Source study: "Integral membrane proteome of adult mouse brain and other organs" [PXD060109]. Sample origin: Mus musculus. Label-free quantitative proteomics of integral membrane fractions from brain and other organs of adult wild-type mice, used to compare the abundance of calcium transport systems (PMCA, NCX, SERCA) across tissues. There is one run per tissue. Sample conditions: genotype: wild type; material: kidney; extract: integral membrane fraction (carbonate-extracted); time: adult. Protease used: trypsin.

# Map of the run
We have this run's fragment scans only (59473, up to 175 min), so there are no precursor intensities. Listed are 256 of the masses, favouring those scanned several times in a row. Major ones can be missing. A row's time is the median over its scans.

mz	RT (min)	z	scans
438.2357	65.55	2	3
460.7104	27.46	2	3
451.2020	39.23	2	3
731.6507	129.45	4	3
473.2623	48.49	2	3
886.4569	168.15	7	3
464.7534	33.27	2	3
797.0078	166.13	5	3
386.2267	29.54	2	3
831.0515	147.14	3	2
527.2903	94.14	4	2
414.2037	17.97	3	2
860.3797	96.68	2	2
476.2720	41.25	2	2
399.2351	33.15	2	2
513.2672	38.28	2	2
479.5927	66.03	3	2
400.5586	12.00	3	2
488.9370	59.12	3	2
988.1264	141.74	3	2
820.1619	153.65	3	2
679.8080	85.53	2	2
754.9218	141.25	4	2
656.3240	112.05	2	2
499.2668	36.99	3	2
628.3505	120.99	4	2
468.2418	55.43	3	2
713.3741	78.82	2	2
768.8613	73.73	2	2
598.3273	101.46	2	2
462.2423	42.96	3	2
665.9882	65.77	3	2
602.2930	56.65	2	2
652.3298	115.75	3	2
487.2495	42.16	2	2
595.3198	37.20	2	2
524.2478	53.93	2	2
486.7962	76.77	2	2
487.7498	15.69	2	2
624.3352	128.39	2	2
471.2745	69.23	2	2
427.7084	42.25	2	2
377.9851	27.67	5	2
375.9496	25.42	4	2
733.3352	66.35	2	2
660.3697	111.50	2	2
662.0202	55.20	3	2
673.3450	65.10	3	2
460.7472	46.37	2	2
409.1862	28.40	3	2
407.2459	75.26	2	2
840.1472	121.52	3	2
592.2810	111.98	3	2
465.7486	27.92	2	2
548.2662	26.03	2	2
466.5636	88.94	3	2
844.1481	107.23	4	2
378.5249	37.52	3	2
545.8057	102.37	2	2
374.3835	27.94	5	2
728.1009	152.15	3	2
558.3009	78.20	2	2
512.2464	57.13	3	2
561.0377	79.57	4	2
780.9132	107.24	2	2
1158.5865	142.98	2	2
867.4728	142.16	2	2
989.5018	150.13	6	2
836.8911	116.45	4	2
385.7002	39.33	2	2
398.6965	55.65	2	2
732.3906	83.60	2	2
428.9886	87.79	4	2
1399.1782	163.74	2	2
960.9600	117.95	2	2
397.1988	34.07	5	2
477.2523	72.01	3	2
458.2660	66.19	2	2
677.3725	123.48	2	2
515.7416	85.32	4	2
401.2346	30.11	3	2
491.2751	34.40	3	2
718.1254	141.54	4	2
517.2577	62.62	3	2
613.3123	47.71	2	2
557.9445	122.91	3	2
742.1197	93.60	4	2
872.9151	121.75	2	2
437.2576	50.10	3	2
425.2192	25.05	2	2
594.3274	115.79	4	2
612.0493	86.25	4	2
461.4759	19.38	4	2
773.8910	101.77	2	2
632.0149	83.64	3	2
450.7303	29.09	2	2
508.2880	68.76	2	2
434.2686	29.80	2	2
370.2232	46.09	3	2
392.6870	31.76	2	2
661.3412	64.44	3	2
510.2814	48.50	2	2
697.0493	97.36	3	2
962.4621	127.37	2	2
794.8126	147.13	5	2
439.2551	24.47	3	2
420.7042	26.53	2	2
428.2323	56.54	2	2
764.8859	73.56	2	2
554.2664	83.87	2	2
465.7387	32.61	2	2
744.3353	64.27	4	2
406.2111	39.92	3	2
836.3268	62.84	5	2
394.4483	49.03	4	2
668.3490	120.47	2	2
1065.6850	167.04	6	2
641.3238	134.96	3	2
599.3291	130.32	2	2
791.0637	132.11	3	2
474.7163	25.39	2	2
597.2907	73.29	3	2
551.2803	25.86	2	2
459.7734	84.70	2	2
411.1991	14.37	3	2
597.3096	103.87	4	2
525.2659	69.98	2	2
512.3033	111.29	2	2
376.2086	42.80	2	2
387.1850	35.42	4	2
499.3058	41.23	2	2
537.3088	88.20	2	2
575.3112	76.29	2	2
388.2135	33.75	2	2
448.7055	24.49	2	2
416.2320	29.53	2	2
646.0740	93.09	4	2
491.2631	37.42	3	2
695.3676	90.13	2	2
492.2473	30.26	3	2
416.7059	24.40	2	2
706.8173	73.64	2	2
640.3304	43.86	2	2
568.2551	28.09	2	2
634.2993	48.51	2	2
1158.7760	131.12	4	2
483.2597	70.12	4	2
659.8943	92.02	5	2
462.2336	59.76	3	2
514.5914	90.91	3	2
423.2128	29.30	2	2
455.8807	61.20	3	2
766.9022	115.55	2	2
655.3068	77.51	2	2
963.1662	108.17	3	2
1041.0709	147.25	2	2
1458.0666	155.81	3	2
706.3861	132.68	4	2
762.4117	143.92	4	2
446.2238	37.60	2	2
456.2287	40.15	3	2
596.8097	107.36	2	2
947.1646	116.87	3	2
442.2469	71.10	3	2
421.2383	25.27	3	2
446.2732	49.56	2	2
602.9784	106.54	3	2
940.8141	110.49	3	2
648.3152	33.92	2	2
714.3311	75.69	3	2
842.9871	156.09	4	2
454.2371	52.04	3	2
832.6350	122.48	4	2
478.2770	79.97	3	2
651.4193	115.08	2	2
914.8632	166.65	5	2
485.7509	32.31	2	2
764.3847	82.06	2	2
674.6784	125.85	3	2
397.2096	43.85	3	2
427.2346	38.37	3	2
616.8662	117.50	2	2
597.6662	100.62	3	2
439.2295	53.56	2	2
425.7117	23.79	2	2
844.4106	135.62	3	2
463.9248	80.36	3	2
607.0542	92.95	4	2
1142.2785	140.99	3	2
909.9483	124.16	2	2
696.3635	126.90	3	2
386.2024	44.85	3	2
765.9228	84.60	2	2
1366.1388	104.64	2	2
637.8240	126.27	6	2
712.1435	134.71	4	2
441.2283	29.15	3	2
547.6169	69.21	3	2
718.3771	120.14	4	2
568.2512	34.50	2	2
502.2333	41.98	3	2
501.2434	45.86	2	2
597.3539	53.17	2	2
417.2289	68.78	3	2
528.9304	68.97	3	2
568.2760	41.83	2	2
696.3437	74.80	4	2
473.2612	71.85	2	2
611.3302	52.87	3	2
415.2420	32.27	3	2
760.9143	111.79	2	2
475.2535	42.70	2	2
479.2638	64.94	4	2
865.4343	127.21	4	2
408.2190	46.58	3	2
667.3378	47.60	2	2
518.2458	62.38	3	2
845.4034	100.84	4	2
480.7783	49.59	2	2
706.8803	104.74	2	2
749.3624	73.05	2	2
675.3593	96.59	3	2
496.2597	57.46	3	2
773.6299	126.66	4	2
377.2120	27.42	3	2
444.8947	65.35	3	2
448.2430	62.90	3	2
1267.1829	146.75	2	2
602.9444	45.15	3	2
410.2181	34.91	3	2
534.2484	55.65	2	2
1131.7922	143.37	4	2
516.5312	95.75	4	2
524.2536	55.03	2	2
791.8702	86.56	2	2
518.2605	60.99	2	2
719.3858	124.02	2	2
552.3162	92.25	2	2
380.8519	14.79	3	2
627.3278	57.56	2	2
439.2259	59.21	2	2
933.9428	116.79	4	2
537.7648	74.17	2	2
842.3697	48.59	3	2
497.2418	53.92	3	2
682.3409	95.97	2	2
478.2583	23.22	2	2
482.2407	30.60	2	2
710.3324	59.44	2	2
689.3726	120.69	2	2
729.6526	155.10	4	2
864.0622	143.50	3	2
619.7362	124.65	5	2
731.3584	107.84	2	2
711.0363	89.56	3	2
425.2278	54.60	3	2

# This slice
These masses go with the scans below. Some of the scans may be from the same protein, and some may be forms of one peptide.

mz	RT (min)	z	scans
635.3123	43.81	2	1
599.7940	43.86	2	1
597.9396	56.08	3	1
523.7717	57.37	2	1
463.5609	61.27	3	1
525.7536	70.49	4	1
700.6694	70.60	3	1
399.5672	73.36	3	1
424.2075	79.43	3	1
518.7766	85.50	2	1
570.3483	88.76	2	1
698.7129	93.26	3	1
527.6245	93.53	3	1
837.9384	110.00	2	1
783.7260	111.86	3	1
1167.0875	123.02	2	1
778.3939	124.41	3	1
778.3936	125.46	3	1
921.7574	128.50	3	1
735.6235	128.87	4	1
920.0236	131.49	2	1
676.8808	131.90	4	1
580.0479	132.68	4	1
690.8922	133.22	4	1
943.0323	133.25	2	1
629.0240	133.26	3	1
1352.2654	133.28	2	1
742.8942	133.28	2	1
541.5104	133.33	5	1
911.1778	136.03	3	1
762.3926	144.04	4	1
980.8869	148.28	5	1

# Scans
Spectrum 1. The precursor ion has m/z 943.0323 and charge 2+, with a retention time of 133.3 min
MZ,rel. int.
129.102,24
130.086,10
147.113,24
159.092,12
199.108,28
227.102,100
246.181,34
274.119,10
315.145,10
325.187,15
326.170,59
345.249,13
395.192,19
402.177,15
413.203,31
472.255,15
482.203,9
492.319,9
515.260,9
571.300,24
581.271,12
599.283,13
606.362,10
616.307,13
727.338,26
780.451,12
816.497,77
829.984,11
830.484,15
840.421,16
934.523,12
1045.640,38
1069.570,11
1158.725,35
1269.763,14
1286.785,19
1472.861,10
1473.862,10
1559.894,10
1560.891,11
Fragment matches: 129.102 (y1-H2O), 130.086 (y1-NH3), 147.113 (y1), 159.092 (imm(W)), 199.108 (a2), 227.102 (b2), 246.181 (y2), 274.119 (internal-SW), 315.145 (internal-WQ), 325.187 (internal-PLN), 326.170 (b3), 345.249 (y3), 395.192 (b4-H2O), 402.177 (internal-SWQ), 413.203 (b4), 472.255 (internal-PLNF), 492.319 (y4), 515.260 (internal-SWQL), 581.271 (b5-H2O), 599.283 (b5), 606.362 (y5), 727.338 (b6), 780.451 (y13++), 816.497 (y7), 829.984 (y14++), 830.484 (y14++ M+1), 840.421 (b7), 934.523 (precursor-NH3++), 1045.640 (y9), 1069.570 (b9), 1158.725 (y10), 1269.763 (y11-NH3), 1286.785 (y11), 1472.861 (y12), 1473.862 (y12 M+1), 1559.894 (y13), 1560.891 (y13 M+1)
Proposed peptide: PEVSWQLTKPLNFVVK, probability 99%

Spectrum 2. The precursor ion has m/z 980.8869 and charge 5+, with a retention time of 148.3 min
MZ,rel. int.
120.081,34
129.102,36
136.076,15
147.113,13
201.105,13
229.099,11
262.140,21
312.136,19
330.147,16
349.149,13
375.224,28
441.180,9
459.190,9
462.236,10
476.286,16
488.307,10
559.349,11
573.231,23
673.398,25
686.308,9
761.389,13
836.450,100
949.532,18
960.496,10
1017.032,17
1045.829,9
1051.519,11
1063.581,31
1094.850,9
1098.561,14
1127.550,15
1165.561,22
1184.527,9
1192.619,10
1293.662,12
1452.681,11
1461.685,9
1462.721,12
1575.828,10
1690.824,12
Fragment matches: -
Proposed peptide: unknown

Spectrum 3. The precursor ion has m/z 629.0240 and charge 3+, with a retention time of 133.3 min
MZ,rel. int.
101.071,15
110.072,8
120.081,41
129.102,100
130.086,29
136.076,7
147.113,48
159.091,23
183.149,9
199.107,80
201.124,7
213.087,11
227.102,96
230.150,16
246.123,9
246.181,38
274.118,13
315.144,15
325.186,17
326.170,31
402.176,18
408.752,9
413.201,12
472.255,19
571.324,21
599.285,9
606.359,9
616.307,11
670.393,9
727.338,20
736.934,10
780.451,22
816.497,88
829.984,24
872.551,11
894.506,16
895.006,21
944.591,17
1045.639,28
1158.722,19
The same neutral mass as scan 1, in a different charge state and at about the same time. Recurring here: that scan's y1, y2, y5, y7, y9, y10, y13++ and y14++.
Fragment matches: 101.071 (imm(Q)), 120.081 (imm(F)), 129.102 (y1-H2O), 130.086 (y1-NH3), 147.113 (y1), 159.091 (imm(W)), 199.107 (a2), 227.102 (b2), 230.150 (internal-TK), 246.123 (internal-SW-CO), 246.181 (y2), 274.118 (internal-SW), 315.144 (internal-WQ), 325.186 (internal-PLN), 326.170 (b3), 402.176 (internal-SWQ), 408.752 (y7++), 413.201 (b4), 472.255 (internal-PLNF), 571.324 (internal-PLNFV), 599.285 (b5), 606.359 (y5), 670.393 (internal-PLNFVV), 727.338 (b6), 736.934 (y12++), 780.451 (y13++), 816.497 (y7), 829.984 (y14++), 894.506 (y15++), 895.006 (y15++ M+1), 944.591 (y8), 1045.639 (y9), 1158.722 (y10)
Proposed peptide: PEVSWQLTKPLNFVVK, probability 99%

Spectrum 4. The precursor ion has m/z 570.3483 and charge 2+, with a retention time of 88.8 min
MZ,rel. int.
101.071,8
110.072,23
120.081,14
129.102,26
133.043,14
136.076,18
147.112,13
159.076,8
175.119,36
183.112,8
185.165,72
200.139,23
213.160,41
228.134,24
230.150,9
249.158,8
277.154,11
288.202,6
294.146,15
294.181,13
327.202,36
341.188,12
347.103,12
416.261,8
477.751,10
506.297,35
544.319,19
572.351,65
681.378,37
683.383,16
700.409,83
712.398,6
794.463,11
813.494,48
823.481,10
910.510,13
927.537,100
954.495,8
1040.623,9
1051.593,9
Fragment matches: 101.071 (imm(Q)), 175.119 (y1), 185.165 (a2), 200.139 (internal-LN-CO), 213.160 (b2), 228.134 (internal-LN), 288.202 (y2), 327.202 (b3), 572.351 (y5), 683.383 (y6-NH3), 700.409 (y6), 813.494 (y7), 910.510 (y8-NH3), 927.537 (y8), 1040.623 (y9)
Proposed peptide: VLNLQGNLIR, probability 99%

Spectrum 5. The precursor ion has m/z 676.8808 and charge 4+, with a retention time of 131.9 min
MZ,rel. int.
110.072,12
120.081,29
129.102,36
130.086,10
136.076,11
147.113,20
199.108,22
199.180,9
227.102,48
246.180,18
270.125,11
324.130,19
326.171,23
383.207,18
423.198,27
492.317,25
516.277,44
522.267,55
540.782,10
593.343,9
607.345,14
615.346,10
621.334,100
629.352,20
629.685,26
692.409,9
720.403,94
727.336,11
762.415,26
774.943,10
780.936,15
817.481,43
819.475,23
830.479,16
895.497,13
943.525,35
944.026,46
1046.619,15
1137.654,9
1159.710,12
Against scan 1, the neutral mass is about 819.44 Da heavier. Recurring here: scan 1's y1, y2 and y4.
Fragment matches: 110.072 (imm(H)), 120.081 (imm(F)), 129.102 (y1-H2O), 130.086 (y1-NH3), 147.113 (y1), 199.108 (internal-PE-CO), 227.102 (internal-PE), 246.180 (y2), 324.130 (b3), 326.171 (internal-VPE), 423.198 (b4), 492.317 (y4), 522.267 (b5), 593.343 (a6), 607.345 (y5), 621.334 (b6), 629.352 (y16+++), 629.685 (y16+++ M+1), 692.409 (a7), 720.403 (b7), 727.336 (internal-PEVSWQ), 780.936 (y13++), 817.481 (y7), 819.475 (b8), 830.479 (y14++), 943.525 (y16++), 944.026 (y16++ M+1), 1046.619 (y9), 1159.710 (y10)
Proposed peptide: GHEVVVVVPEVSWQLTKPLN[Deamidated]FVVK, probability 99%

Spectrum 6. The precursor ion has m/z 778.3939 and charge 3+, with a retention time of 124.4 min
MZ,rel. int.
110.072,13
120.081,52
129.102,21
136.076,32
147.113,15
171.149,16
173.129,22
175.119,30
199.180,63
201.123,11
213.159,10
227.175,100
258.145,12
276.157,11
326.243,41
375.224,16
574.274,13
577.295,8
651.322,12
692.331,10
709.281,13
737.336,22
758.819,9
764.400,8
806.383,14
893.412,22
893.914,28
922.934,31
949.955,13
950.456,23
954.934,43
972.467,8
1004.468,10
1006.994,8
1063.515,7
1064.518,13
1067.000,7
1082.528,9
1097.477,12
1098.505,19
Fragment matches: 110.072 (imm(H)), 120.081 (imm(F)), 129.102 (y1-H2O), 147.113 (y1), 173.129 (internal-TV-CO), 199.180 (a2), 201.123 (internal-TV), 213.159 (internal-LV), 227.175 (b2), 258.145 (y2-H2O), 276.157 (y2), 326.243 (b3), 375.224 (y3), 922.934 (y16-CH4SO++), 954.934 (y16++), 972.467 (y17-CH4SO++), 1004.468 (y17++)
Proposed peptide: LLVVPMDGSHWFTM[Oxidation]QTVVEK, probability 70% or LLVVPM[Oxidation]DGSHWFTMQTVVEK, probability 20%
These differ only in where the modification sits.

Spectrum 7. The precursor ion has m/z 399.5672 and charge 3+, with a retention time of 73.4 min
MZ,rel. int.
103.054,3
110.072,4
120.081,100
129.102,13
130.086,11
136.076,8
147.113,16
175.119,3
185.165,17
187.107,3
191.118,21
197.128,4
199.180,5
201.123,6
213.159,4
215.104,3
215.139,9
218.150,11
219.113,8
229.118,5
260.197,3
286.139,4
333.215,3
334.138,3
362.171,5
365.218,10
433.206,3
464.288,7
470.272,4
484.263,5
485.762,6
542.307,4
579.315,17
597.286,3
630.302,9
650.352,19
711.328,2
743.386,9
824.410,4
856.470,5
Fragment matches: -
Proposed peptide: unidentified
Several fragments fit a peptide of similar m/z: FADVFAK (2+, m/z 399.21): 147.113 (y1), 218.150 (y2), 219.113 (b2), 334.138 (b3), 365.218 (y3), 433.206 (b4), 464.288 (y4), 579.315 (y5), 650.352 (y6)

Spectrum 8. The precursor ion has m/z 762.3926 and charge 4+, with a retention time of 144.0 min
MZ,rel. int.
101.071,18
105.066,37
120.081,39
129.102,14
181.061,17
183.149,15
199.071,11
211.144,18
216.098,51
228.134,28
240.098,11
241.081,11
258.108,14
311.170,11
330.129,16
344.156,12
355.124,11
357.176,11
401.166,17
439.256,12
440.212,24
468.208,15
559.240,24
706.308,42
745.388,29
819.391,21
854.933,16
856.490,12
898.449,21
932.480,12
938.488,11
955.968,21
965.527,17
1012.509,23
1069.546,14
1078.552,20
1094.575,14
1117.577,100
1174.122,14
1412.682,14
Fragment matches: 101.071 (imm(Q)), 120.081 (imm(F)), 183.149 (internal-LP-CO), 199.071 (b2-NH3), 211.144 (internal-LP), 216.098 (b2), 228.134 (internal-GGI), 240.098 (internal-QE-H2O), 258.108 (internal-QE), 344.156 (b3), 357.176 (internal-EGGI), 439.256 (internal-PLLD), 559.240 (y4), 706.308 (y5), 745.388 (y19+++), 819.391 (y6), 854.933 (y14++), 898.449 (y15++), 932.480 (y7), 955.968 (y16++), 1012.509 (y17++), 1117.577 (y19++), 1174.122 (y20++), 1412.682 (y11)
Proposed peptide: SQQEGGILPLLDSPAKGFFELLFSHC[Carbamidomethyl]R, probability 99%

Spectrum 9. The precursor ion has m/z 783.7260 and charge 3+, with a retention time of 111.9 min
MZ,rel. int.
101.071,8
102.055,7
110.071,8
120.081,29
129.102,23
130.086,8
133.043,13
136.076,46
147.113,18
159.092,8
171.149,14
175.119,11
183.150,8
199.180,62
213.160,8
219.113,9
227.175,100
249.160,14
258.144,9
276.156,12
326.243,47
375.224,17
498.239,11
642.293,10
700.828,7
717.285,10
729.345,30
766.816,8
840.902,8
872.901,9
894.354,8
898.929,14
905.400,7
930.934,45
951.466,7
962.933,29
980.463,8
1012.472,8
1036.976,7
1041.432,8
Fragment matches: 101.071 (imm(Q)), 102.055 (imm(E)), 110.071 (imm(H)), 120.081 (imm(F)), 129.102 (y1-H2O), 130.086 (y1-NH3), 147.113 (y1), 159.092 (imm(W)), 199.180 (a2), 213.160 (internal-LV), 227.175 (b2), 258.144 (y2-H2O), 276.156 (y2), 326.243 (b3), 375.224 (y3), 905.400 (y15-H2O++), 930.934 (y16-CH4SO++), 962.933 (y16++), 980.463 (y17-CH4SO++), 1012.472 (y17++)
Proposed peptide: LLVVPM[Oxidation]DGSHWFTM[Oxidation]QTVVEK, probability 90%

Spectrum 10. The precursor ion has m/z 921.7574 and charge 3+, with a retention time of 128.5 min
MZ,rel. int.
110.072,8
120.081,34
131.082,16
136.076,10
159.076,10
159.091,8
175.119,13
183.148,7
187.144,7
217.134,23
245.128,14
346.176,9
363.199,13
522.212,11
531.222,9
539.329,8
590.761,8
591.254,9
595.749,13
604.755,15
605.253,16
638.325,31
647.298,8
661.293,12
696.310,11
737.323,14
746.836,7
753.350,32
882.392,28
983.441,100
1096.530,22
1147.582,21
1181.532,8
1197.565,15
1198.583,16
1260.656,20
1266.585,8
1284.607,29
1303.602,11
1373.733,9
Fragment matches: 110.072 (imm(H)), 120.081 (imm(F)), 131.082 (a2), 159.076 (b2), 175.119 (y1), 217.134 (internal-PF-CO), 245.128 (internal-PF), 346.176 (y3-NH3), 363.199 (y3), 638.325 (y5), 753.350 (y6), 882.392 (y7), 983.441 (y8), 1096.530 (y9), 1197.565 (y10), 1266.585 (y11-H2O), 1284.607 (y11)
Proposed peptide: SAPFTTEC[Carbamidomethyl]HSTFISTITEDFQSTR, probability 90%

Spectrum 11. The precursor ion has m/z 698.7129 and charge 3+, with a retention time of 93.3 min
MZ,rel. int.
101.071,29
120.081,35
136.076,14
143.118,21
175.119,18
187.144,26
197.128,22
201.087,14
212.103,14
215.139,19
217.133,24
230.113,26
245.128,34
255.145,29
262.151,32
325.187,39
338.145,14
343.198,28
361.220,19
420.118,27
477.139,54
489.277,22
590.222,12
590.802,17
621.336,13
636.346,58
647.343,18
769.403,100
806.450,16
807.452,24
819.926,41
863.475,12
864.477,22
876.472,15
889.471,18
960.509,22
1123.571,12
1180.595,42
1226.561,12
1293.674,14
Fragment matches: -
Proposed peptide: unassigned

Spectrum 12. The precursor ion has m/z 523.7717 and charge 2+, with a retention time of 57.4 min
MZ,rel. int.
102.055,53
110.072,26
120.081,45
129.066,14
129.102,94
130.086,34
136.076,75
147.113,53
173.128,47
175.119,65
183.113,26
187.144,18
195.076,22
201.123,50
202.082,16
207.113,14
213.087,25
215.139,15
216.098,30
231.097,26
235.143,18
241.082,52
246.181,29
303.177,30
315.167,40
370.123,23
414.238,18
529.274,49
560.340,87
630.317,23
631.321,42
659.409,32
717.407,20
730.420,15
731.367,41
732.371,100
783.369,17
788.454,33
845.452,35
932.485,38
Fragment matches: 102.055 (a1), 129.102 (y1-H2O), 130.086 (y1-NH3), 147.113 (y1), 231.097 (a2), 241.082 (b2-H2O), 246.181 (y2), 315.167 (internal-SNL), 370.123 (b3-H2O), 560.340 (y5), 659.409 (y6), 788.454 (y7)
Proposed peptide: EEEVSNLVK, probability 99%

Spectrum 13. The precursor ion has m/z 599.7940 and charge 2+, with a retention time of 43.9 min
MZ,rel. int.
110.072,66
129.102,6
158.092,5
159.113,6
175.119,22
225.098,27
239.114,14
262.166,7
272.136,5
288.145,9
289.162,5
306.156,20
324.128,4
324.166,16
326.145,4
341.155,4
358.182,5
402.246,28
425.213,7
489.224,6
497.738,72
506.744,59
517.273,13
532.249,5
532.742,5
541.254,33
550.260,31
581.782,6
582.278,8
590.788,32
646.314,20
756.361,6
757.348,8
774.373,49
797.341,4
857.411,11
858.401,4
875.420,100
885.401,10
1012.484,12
Fragment matches: 110.072 (imm(H)), 158.092 (y1-NH3), 159.113 (a2), 175.119 (y1), 225.098 (internal-SH), 239.114 (internal-HT), 272.136 (y2-NH3), 289.162 (y2), 306.156 (b3-H2O), 324.166 (b3), 326.145 (internal-SHT), 402.246 (y3), 425.213 (b4), 497.738 (y8-H2O++), 506.744 (y8++), 517.273 (y4), 541.254 (y9-H2O++), 550.260 (y9++), 590.788 (precursor-H2O++), 646.314 (y5), 756.361 (y6-H2O), 757.348 (y6-NH3), 774.373 (y6), 797.341 (b7), 857.411 (y7-H2O), 858.401 (y7-NH3), 875.420 (y7), 1012.484 (y8)
Proposed peptide: VSHTQEDLNR, probability 99%

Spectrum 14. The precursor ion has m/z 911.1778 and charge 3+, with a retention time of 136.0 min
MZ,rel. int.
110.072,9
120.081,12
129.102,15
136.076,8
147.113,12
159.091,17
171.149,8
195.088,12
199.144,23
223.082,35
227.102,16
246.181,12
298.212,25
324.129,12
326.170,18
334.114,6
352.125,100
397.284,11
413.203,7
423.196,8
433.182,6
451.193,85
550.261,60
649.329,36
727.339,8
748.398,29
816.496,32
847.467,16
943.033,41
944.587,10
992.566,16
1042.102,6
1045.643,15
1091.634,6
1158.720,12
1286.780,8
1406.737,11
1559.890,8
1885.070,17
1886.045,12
Compared with scan 3, the neutral mass is about 846.46 Da heavier. The peaks in common include that scan's y1, y2, y7, y8, y9 and y10.
Fragment matches: 110.072 (imm(H)), 120.081 (imm(F)), 129.102 (y1-H2O), 147.113 (y1), 159.091 (imm(W)), 171.149 (internal-VV-CO), 195.088 (a2), 199.144 (internal-VV), 223.082 (b2), 227.102 (internal-PE), 246.181 (y2), 298.212 (internal-VVV), 324.129 (a3), 326.170 (internal-VPE), 334.114 (b3-H2O), 352.125 (b3), 413.203 (internal-PEVS), 423.196 (a4), 433.182 (b4-H2O), 451.193 (b4), 550.261 (b5), 649.329 (b6), 727.339 (internal-PEVSWQ), 748.398 (b7), 816.496 (y7), 847.467 (b8), 943.033 (y16++), 944.587 (y8), 992.566 (y17++), 1042.102 (y18++), 1045.643 (y9), 1091.634 (y19++), 1158.720 (y10), 1286.780 (y11), 1559.890 (y13), 1885.070 (y16)
Proposed peptide: [Formyl]-GHEVVVVVPEVSWQLTKPLNFVVK, probability 90%

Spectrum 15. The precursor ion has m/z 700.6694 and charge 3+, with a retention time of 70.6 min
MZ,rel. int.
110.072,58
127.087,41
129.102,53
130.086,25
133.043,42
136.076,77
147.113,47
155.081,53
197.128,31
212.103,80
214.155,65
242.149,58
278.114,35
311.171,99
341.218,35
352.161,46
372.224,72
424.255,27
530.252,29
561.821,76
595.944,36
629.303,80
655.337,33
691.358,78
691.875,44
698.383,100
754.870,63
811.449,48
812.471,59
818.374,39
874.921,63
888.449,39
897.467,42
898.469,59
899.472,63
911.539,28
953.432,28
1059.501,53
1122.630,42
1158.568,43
Fragment matches: 110.072 (imm(H)), 129.102 (y1-H2O), 130.086 (y1-NH3), 147.113 (y1), 352.161 (b3), 629.303 (y15+++), 818.374 (y13++), 874.921 (y14++)
Proposed peptide: DVHLEMEEIRKEDEAEK, probability 60%

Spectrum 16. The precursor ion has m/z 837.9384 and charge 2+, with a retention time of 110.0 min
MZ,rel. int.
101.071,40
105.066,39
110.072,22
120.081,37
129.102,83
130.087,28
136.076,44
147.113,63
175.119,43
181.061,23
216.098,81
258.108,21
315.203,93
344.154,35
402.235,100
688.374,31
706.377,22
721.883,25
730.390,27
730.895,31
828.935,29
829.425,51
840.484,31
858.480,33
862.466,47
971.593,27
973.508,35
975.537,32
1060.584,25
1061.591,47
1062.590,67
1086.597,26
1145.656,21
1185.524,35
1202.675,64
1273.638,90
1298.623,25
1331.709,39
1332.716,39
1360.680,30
Fragment matches: 101.071 (imm(Q)), 129.102 (y1-H2O), 130.087 (y1-NH3), 147.113 (y1), 216.098 (b2), 258.108 (internal-QE), 315.203 (y3), 344.154 (b3), 402.235 (y4), 721.883 (y14-NH3++), 730.390 (y14++), 730.895 (y14++ M+1), 828.935 (precursor-H2O++), 829.425 (precursor-NH3++), 862.466 (y8), 1145.656 (y11), 1202.675 (y12), 1273.638 (b12), 1331.709 (y13), 1332.716 (y13 M+1), 1360.680 (b13)
Proposed peptide: SQQEGGILPLLDSPAK and a sodium ion in place of a proton (+21.982 Da), position not fixed by the fragments, probability 90%

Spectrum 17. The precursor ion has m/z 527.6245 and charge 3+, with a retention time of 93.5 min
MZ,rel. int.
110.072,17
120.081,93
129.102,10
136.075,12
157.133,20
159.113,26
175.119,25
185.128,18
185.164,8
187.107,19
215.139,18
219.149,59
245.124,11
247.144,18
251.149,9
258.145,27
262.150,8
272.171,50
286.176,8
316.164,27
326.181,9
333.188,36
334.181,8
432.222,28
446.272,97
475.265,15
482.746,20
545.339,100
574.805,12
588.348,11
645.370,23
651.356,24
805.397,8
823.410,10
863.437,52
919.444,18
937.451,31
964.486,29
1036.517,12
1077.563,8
Fragment matches: 110.072 (imm(H)), 157.133 (internal-IA-CO), 175.119 (y1), 185.128 (internal-IA), 215.139 (a2), 245.124 (y2-NH3), 247.144 (b4++), 251.149 (internal-LH), 262.150 (y2), 316.164 (y3-NH3), 333.188 (y3), 446.272 (y4), 475.265 (b4-H2O), 545.339 (y5), 588.348 (b5-H2O), 645.370 (b6-H2O), 651.356 (b12-H2O++), 805.397 (b7-H2O), 823.410 (b7), 919.444 (b8-H2O), 937.451 (b8), 1036.517 (b9)
Proposed peptide: ELLHLGC[Carbamidomethyl]NVVIASR, probability 99%

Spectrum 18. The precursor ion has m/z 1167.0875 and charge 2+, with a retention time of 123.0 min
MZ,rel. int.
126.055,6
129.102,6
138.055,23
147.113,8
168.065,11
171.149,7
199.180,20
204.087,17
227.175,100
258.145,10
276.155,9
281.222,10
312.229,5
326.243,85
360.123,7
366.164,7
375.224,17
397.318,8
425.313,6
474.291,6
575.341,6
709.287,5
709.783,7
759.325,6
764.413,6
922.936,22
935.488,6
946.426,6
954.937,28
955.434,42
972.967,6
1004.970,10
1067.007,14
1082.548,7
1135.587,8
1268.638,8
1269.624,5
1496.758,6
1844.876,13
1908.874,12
Compared with scan 9, the neutral mass is about 16.00 Da lighter. The peaks in common include scan 9's b2, b3, y1, y2 and y3. Moved by the same mass, divided by the ion's charge: scan 9's y16++ to 954.937.
Fragment matches: 129.102 (y1-H2O), 147.113 (y1), 199.180 (a2), 227.175 (b2), 258.145 (y2-H2O), 276.155 (y2), 312.229 (internal-LVV), 326.243 (b3), 360.123 (internal-PM[Oxidation]D), 375.224 (y3), 397.318 (a4), 425.313 (b4), 474.291 (y4), 575.341 (y5), 922.936 (y16-CH4SO++), 935.488 (y8), 946.426 (y16-NH3++), 954.937 (y16++), 955.434 (y16++ M+1), 1082.548 (y9), 1268.638 (y10), 1908.874 (y16)
Proposed peptide: LLVVPM[Oxidation]DGSHWFTMQTVVEK, probability 99%

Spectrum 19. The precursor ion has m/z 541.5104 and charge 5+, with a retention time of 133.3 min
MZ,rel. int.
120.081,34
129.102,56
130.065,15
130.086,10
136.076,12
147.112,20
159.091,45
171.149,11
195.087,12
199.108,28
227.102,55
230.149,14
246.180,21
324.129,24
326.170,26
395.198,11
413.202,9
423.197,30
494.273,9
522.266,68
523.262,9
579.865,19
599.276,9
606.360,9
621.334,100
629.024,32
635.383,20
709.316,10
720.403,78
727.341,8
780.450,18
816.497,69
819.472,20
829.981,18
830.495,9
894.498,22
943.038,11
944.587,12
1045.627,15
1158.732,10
Against scan 5, this peptide measures about 0.98 Da lighter. Shared peaks include that scan's b3, b4, b5, b6, b7, b8, y1 and y2. Moved by the same mass, divided by the ion's charge: scan 5's y5 to 606.360, y7 to 816.497, y9 to 1045.627, y10 to 1158.732, y13++ to 780.450.
Fragment matches: 120.081 (imm(F)), 129.102 (y1-H2O), 130.086 (y1-NH3), 147.112 (y1), 159.091 (imm(W)), 195.087 (b2), 199.108 (internal-PE-CO), 227.102 (internal-PE), 230.149 (internal-TK), 246.180 (y2), 324.129 (b3), 326.170 (internal-VPE), 413.202 (internal-PEVS), 423.197 (b4), 494.273 (a5), 522.266 (b5), 579.865 (y10++), 606.360 (y5), 621.334 (b6), 629.024 (y16+++), 635.383 (y11-NH3++), 720.403 (b7), 727.341 (internal-PEVSWQ), 780.450 (y13++), 816.497 (y7), 819.472 (b8), 829.981 (y14++), 894.498 (y15++), 943.038 (y16++), 944.587 (y8), 1045.627 (y9), 1158.732 (y10)
Proposed peptide: GHEVVVVVPEVSWQLTKPLNFVVK, probability 99%

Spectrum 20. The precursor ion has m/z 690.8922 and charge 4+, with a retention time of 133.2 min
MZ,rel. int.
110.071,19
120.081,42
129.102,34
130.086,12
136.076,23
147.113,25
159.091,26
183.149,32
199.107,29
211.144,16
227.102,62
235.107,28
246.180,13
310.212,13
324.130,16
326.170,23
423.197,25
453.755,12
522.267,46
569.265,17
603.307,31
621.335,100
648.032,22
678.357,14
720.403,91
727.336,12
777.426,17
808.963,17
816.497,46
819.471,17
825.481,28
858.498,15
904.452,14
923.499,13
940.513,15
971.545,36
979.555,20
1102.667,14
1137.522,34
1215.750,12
Relative to scan 19, this peptide measures about 57.02 Da heavier. The peaks in common include scan 19's b4, b5, b6, b7, b8, y1, y2 and y7. Shifted by that mass, divided by the ion's charge: that scan's y9 to 1102.667, y10 to 1215.750, y13++ to 808.963, y14++ to 858.498, y16++ to 971.545.
Fragment matches: 110.071 (imm(H)), 120.081 (imm(F)), 129.102 (y1-H2O), 130.086 (y1-NH3), 147.113 (y1), 159.091 (imm(W)), 183.149 (internal-PL-CO), 199.107 (internal-PE-CO), 211.144 (internal-PL), 227.102 (internal-PE), 246.180 (y2), 324.130 (b3), 326.170 (internal-VPE), 423.197 (b4), 522.267 (b5), 621.335 (b6), 648.032 (y16+++), 720.403 (b7), 727.336 (internal-PEVSWQ), 808.963 (y13++), 816.497 (y7), 819.471 (b8), 858.498 (y14++), 971.545 (y16++), 1102.667 (y9), 1215.750 (y10)
Proposed peptide: GHEVVVVVPEVSWQLTK[Carbamidomethyl]PLNFVVK, probability 75%

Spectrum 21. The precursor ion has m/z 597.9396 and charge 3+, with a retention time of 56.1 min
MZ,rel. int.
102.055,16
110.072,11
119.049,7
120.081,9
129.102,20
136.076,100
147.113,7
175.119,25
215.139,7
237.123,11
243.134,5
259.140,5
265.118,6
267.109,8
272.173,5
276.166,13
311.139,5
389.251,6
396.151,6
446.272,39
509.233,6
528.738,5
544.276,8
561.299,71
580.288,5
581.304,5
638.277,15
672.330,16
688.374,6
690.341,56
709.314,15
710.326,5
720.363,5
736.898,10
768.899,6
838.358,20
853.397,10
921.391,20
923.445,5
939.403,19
Fragment matches: 102.055 (imm(E)), 110.072 (imm(H)), 136.076 (imm(Y)), 175.119 (y1), 215.139 (a2), 237.123 (internal-TY-CO), 243.134 (b2), 259.140 (y2-NH3), 265.118 (internal-TY), 267.109 (internal-EH), 276.166 (y2), 389.251 (y3), 396.151 (internal-EEH), 446.272 (y4), 509.233 (b4), 544.276 (y5-NH3), 561.299 (y5), 638.277 (b5), 672.330 (y6-H2O), 690.341 (y6), 709.314 (b6), 838.358 (b7), 853.397 (y7), 921.391 (b8-H2O), 939.403 (b8)
Proposed peptide: LEEHEAETYEN[Deamidated]GLTR, probability 99%

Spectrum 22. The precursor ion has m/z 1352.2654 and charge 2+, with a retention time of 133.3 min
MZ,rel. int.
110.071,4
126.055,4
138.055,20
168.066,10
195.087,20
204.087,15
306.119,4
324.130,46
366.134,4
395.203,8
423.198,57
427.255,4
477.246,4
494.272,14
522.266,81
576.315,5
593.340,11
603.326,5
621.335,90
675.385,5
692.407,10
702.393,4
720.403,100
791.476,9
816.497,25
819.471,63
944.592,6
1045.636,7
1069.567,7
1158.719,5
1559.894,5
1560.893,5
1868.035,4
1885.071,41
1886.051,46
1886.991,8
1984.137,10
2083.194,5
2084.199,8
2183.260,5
Same neutral mass as scan 19, at another charge and at about the same time. Shared peaks include that scan's b5, b6, b7, b8, y7, y8, y9 and y10.
Fragment matches: 110.071 (imm(H)), 195.087 (b2), 306.119 (b3-H2O), 324.130 (b3), 395.203 (a4), 423.198 (b4), 427.255 (internal-EVVV), 494.272 (a5), 522.266 (b5), 593.340 (a6), 603.326 (b6-H2O), 621.335 (b6), 692.407 (a7), 702.393 (b7-H2O), 720.403 (b7), 791.476 (a8), 816.497 (y7), 819.471 (b8), 944.592 (y8), 1045.636 (y9), 1158.719 (y10), 1559.894 (y13), 1560.893 (y13 M+1), 1868.035 (y16-NH3), 1885.071 (y16), 1984.137 (y17), 2083.194 (y18), 2084.199 (y18 M+1)
Proposed peptide: GHEVVVVVPEVSWQLTKPLNFVVK, probability 99%

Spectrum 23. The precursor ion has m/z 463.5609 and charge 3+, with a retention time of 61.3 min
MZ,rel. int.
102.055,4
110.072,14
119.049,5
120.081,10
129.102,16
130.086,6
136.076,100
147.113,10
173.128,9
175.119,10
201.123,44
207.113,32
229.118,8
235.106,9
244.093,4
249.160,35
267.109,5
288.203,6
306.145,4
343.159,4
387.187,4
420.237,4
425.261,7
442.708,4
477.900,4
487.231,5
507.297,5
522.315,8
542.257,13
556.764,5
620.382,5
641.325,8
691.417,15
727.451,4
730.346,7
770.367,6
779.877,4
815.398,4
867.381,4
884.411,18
Fragment matches: 102.055 (imm(E)), 110.072 (imm(H)), 129.102 (y1-H2O), 130.086 (y1-NH3), 136.076 (imm(Y)), 147.113 (y1), 201.123 (internal-ID-CO), 229.118 (internal-ID), 244.093 (internal-NE), 249.160 (a2), 267.109 (internal-HE), 343.159 (internal-DIN), 387.187 (y3-H2O), 442.708 (y7++), 542.257 (y4), 556.764 (y9++), 641.325 (y5), 730.346 (b6-H2O), 770.367 (y6), 867.381 (y7-NH3), 884.411 (y7)
Proposed peptide: YIDINEVHEEK, probability 99%

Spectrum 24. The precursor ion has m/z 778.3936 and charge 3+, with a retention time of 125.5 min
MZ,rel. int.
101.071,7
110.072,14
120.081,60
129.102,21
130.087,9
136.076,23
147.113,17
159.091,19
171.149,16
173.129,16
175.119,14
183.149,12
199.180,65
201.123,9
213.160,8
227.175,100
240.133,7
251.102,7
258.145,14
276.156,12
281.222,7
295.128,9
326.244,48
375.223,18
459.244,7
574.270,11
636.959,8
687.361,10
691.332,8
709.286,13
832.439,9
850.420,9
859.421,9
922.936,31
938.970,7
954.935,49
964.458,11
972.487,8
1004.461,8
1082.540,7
The same neutral mass as scan 18, in a different charge state, but 2 min later. A modification may sit on another residue here, which would move the fragments between the two sites. Recurring here: scan 18's b2, b3, y1, y2, y3 and y16++.
Fragment matches: 101.071 (imm(Q)), 110.072 (imm(H)), 120.081 (imm(F)), 129.102 (y1-H2O), 130.087 (y1-NH3), 147.113 (y1), 159.091 (imm(W)), 173.129 (internal-TV-CO), 199.180 (a2), 201.123 (internal-TV), 213.160 (internal-LV), 227.175 (b2), 258.145 (y2-H2O), 276.156 (y2), 326.244 (b3), 375.223 (y3), 922.936 (y16-CH4SO++), 954.935 (y16++), 1004.461 (y17++)
Proposed peptide: LLVVPMDGSHWFTM[Oxidation]QTVVEK, probability 60% or LLVVPM[Oxidation]DGSHWFTMQTVVEK, probability 25%
These differ only in where the modification sits.

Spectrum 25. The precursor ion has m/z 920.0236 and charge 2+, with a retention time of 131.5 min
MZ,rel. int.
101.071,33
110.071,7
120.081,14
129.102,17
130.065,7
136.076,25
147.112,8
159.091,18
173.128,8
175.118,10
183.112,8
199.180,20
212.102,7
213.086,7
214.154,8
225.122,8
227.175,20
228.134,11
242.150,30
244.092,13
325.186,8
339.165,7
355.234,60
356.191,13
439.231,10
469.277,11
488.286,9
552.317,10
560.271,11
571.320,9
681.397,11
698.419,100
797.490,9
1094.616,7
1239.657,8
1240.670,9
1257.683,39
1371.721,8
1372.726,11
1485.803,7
Fragment matches: 101.071 (imm(Q)), 120.081 (imm(F)), 129.102 (y1-H2O), 147.112 (y1), 199.180 (a2), 212.102 (internal-NP), 213.086 (internal-PD), 214.154 (internal-LQ-CO), 227.175 (b2), 228.134 (internal-LN), 242.150 (internal-LQ), 325.186 (internal-LNP), 355.234 (b3), 356.191 (internal-QLN), 439.231 (internal-PLNN), 469.277 (internal-LQLN), 488.286 (y4), 552.317 (internal-PLNNL), 560.271 (internal-PDTFV), 681.397 (y6-NH3), 698.419 (y6), 797.490 (y7), 1239.657 (y11-H2O), 1240.670 (y11-NH3), 1257.683 (y11), 1371.721 (y12), 1372.726 (y12 M+1)
Proposed peptide: ILQLNPDTFVPLNNLK, probability 99%

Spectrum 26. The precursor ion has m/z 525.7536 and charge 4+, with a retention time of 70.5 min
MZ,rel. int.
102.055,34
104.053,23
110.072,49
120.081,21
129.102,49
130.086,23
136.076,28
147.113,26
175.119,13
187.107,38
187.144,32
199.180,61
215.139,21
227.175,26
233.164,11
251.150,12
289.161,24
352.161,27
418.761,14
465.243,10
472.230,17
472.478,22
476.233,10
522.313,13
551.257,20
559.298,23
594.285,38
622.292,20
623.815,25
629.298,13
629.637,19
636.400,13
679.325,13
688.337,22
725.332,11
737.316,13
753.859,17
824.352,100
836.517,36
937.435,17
Fragment matches: 102.055 (imm(E)), 104.053 (imm(M)), 110.072 (imm(H)), 129.102 (y1-H2O), 130.086 (y1-NH3), 147.113 (y1), 187.107 (a2), 352.161 (b3), 465.243 (b4), 472.230 (y15++++), 472.478 (y15++++ M+1), 476.233 (y4), 559.298 (y9++), 594.285 (b5), 623.815 (y10++), 629.298 (y15+++), 629.637 (y15+++ M+1), 679.325 (y11-H2O++), 688.337 (y11++), 725.332 (b6), 753.859 (y12++)
Proposed peptide: DVHLEMEEIRKEDEAEK, probability 99%

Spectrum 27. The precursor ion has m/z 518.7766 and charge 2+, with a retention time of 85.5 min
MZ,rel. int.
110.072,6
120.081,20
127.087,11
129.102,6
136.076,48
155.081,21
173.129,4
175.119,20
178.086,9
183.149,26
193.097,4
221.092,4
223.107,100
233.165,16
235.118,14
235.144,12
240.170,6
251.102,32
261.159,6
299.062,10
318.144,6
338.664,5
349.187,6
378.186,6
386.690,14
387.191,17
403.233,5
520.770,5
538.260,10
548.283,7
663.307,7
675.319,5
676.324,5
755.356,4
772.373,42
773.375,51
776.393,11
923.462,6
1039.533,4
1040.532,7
Fragment matches: 120.081 (imm(F)), 129.102 (y1-H2O), 233.165 (a2), 261.159 (b2), 349.187 (y2), 548.283 (y4), 663.307 (y5), 776.393 (y6), 923.462 (y7)
Proposed peptide: IFIDAQW[Oxidation]K, probability 40%

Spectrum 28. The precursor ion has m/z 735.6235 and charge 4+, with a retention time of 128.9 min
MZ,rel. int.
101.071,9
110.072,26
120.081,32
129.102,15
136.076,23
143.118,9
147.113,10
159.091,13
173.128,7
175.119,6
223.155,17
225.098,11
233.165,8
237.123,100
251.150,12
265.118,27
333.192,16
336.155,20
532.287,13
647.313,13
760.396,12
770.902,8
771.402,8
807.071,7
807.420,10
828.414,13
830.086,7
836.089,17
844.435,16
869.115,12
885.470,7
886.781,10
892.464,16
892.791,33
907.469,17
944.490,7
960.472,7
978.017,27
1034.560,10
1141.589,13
Fragment matches: 101.071 (imm(Q)), 110.072 (imm(H)), 120.081 (imm(F)), 129.102 (y1-H2O), 136.076 (imm(Y)), 147.113 (y1), 159.091 (imm(W)), 225.098 (internal-SH), 237.123 (a2), 265.118 (b2), 333.192 (y2), 336.155 (b3), 532.287 (y4), 647.313 (y5), 760.396 (y6), 892.464 (y22+++), 892.791 (y22+++ M+1), 907.469 (y7), 960.472 (b16++)
Proposed peptide: TYAVSHTQEDLNREFKIFIDAQWK, probability 90%

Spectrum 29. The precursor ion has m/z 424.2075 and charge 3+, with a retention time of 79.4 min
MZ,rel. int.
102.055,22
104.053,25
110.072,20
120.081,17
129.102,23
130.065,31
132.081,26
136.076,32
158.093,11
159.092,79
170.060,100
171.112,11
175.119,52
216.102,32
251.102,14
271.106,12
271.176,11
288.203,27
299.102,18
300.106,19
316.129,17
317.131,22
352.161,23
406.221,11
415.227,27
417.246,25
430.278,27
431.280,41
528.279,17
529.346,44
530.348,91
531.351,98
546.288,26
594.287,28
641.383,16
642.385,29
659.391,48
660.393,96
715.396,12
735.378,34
Fragment matches: 102.055 (imm(E)), 104.053 (imm(M)), 110.072 (imm(H)), 158.093 (y1-NH3), 175.119 (y1), 271.176 (y2-NH3), 288.203 (y2), 352.161 (b3), 417.246 (y3), 528.279 (y4-H2O), 546.288 (y4), 594.287 (b5)
Proposed peptide: DVHLEMEEIR, probability 99%

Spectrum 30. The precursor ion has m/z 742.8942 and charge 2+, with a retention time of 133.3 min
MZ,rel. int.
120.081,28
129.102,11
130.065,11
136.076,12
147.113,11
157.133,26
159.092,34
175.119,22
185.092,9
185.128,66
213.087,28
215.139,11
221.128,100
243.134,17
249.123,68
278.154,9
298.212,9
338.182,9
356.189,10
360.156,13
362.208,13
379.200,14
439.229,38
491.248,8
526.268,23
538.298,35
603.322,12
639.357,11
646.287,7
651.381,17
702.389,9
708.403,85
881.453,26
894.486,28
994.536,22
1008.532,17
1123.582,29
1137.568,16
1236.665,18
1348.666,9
Fragment matches: 120.081 (imm(F)), 129.102 (y1-H2O), 147.113 (y1), 215.139 (internal-IE-CO), 221.128 (a2), 243.134 (internal-IE), 249.123 (b2), 278.154 (y2), 362.208 (b3), 379.200 (y3), 491.248 (b4), 526.268 (y4), 639.357 (y5), 881.453 (y7), 994.536 (y8), 1123.582 (y9), 1236.665 (y10)
Proposed peptide: TFIEINQIFTMK, probability 99%
Probably co-isolated: IAIPDFGTGAM[Oxidation]ENWGLVTYR (3+, m/z 743.03): 175.119 (y1), 185.128 (b2), 298.212 (b3), 338.182 (y2), 439.229 (y3), 538.298 (y4), 651.381 (y5), 708.403 (y6), 894.486 (y7), 1008.532 (y8), 1137.568 (y9)

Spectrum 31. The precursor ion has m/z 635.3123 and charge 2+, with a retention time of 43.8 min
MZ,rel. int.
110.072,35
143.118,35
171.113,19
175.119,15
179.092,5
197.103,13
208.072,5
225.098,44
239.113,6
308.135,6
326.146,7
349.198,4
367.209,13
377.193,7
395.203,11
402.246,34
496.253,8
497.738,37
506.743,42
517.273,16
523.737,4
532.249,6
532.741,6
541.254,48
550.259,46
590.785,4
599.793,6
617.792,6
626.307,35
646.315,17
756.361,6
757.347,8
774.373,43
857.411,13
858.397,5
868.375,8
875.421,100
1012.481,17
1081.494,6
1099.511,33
Against scan 13, this peptide measures about 71.04 Da heavier. Shared peaks include scan 13's y3, y4, y5, y6, y7, y8, y8++ and y9++. Moved by the same mass: scan 13's b3 to 395.203 (b4 here), b4 to 496.253 (b5 here), b7 to 868.375 (b8 here).
Fragment matches: 110.072 (imm(H)), 143.118 (a2), 171.113 (b2), 175.119 (y1), 197.103 (internal-SH-CO), 225.098 (internal-SH), 239.113 (internal-HT), 308.135 (internal-SHT-H2O), 326.146 (internal-SHT), 367.209 (a4), 377.193 (b4-H2O), 395.203 (b4), 402.246 (y3), 496.253 (b5), 497.738 (y8-H2O++), 506.743 (y8++), 517.273 (y4), 541.254 (y9-H2O++), 550.259 (y9++), 590.785 (y10-H2O++), 599.793 (y10++), 626.307 (precursor-H2O++), 646.315 (y5), 756.361 (y6-H2O), 757.347 (y6-NH3), 774.373 (y6), 857.411 (y7-H2O), 858.397 (y7-NH3), 868.375 (b8), 875.421 (y7), 1012.481 (y8), 1081.494 (y9-H2O), 1099.511 (y9)
Proposed peptide: AVSHTQEDLNR, probability 99%

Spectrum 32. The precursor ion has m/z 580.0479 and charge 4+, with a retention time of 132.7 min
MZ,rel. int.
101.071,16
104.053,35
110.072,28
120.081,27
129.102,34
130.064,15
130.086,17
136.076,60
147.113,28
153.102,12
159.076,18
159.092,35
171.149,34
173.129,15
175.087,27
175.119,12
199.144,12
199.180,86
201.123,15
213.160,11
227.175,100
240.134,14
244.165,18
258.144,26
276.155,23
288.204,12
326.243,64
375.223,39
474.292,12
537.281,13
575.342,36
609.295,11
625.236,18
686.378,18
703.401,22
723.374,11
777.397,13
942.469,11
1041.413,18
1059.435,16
Compared with scan 18, the neutral mass is about 16.00 Da lighter. Shared peaks include scan 18's b2, b3, y1, y2, y3, y4 and y5.
Fragment matches: 101.071 (imm(Q)), 104.053 (imm(M)), 110.072 (imm(H)), 120.081 (imm(F)), 129.102 (y1-H2O), 130.086 (y1-NH3), 147.113 (y1), 159.092 (imm(W)), 171.149 (internal-VV-CO), 173.129 (internal-TV-CO), 199.144 (internal-VV), 199.180 (a2), 201.123 (internal-TV), 213.160 (internal-LV), 227.175 (b2), 258.144 (y2-H2O), 276.155 (y2), 326.243 (b3), 375.223 (y3), 474.292 (y4), 575.342 (y5), 625.236 (internal-PMDGSH), 703.401 (y6)
Proposed peptide: LLVVPMDGSHWFTMQTVVEK, probability 90%

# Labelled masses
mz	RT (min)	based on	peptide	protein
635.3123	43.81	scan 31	AVSHTQEDLNR	Ugt1a7
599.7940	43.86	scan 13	VSHTQEDLNR	Ugt1a7
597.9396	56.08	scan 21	LEEHEAETYEN[Deamidated]GLTR	Lrrc19
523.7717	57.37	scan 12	EEEVSNLVK	Pecr
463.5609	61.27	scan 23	YIDINEVHEEK	Lrrc19
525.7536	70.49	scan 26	DVHLEMEEIRKEDEAEK	Slc2a5
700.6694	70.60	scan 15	DVHLEMEEIRKEDEAEK (uncertain)	Slc2a5, if the peptide is right
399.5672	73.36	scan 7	no label	-
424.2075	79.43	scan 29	DVHLEMEEIR	Slc2a5
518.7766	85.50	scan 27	IFIDAQW[Oxidation]K (only a guess)	Ugt1a7, if the peptide is right
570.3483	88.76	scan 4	VLNLQGNLIR	Lrrc19
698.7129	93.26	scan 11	no label	-
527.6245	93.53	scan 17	ELLHLGC[Carbamidomethyl]NVVIASR	Pecr
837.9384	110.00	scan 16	SQQEGGILPLLDSPAK and a sodium ion in place of a proton (+21.982 Da), position not fixed by the fragments	Ugt1a7
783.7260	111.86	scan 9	LLVVPM[Oxidation]DGSHWFTM[Oxidation]QTVVEK	Ugt1a7
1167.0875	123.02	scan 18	LLVVPM[Oxidation]DGSHWFTMQTVVEK	Ugt1a7
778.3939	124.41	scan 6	LLVVPMDGSHWFTM[Oxidation]QTVVEK (site uncertain)	Ugt1a7
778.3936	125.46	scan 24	LLVVPMDGSHWFTM[Oxidation]QTVVEK (site uncertain)	Ugt1a7
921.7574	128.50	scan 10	SAPFTTEC[Carbamidomethyl]HSTFISTITEDFQSTR	Lrrc19
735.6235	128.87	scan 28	TYAVSHTQEDLNREFKIFIDAQWK	Ugt1a7
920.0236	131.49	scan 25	ILQLNPDTFVPLNNLK	Lrrc19
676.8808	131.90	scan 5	GHEVVVVVPEVSWQLTKPLN[Deamidated]FVVK	Ugt1a7
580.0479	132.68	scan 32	LLVVPMDGSHWFTMQTVVEK	Ugt1a7
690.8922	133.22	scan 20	GHEVVVVVPEVSWQLTK[Carbamidomethyl]PLNFVVK (uncertain)	Ugt1a7, if the peptide is right
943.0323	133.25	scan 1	PEVSWQLTKPLNFVVK	Ugt1a7
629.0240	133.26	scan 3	PEVSWQLTKPLNFVVK	Ugt1a7
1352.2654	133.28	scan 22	GHEVVVVVPEVSWQLTKPLNFVVK	Ugt1a7
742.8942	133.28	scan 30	TFIEINQIFTMK	Slc2a5
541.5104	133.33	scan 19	GHEVVVVVPEVSWQLTKPLNFVVK	Ugt1a7
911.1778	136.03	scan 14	[Formyl]-GHEVVVVVPEVSWQLTKPLNFVVK	Ugt1a7
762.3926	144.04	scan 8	SQQEGGILPLLDSPAKGFFELLFSHC[Carbamidomethyl]R	Ugt1a7
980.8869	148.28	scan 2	no label	-

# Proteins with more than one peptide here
- Scans 1, 3, 5, 6, 8, 9, 13, 14, 16, 18, 19, 22, 24, 28, 31 and 32: 8 peptides of UDP-glucuronosyltransferase 1A7 (Ugt1a7, Q6ZQM8). These scans cover residues 28-47 and 52-126 of its 531 residues. Scans 20 and 27 may belong here too.
- Scans 4, 10, 21, 23 and 25: 5 peptides of Leucine-rich repeat-containing protein 19 (Lrrc19, Q8BZT5). These scans cover residues 131-156, 217-240, 302-316 and 354-364 of its 364 residues.
- Scans 12 and 17: 2 peptides of Peroxisomal trans-2-enoyl-CoA reductase (Pecr, Q99MZ7). These scans cover residues 37-50 and 84-92 of its 303 residues.
- Scans 26, 29 and 30: 3 peptides of Solute carrier family 2, facilitated glucose transporter member 5 (Slc2a5, Q9WV38). These scans cover residues 241-257 and 466-477 of its 501 residues. Scan 15 may belong here too.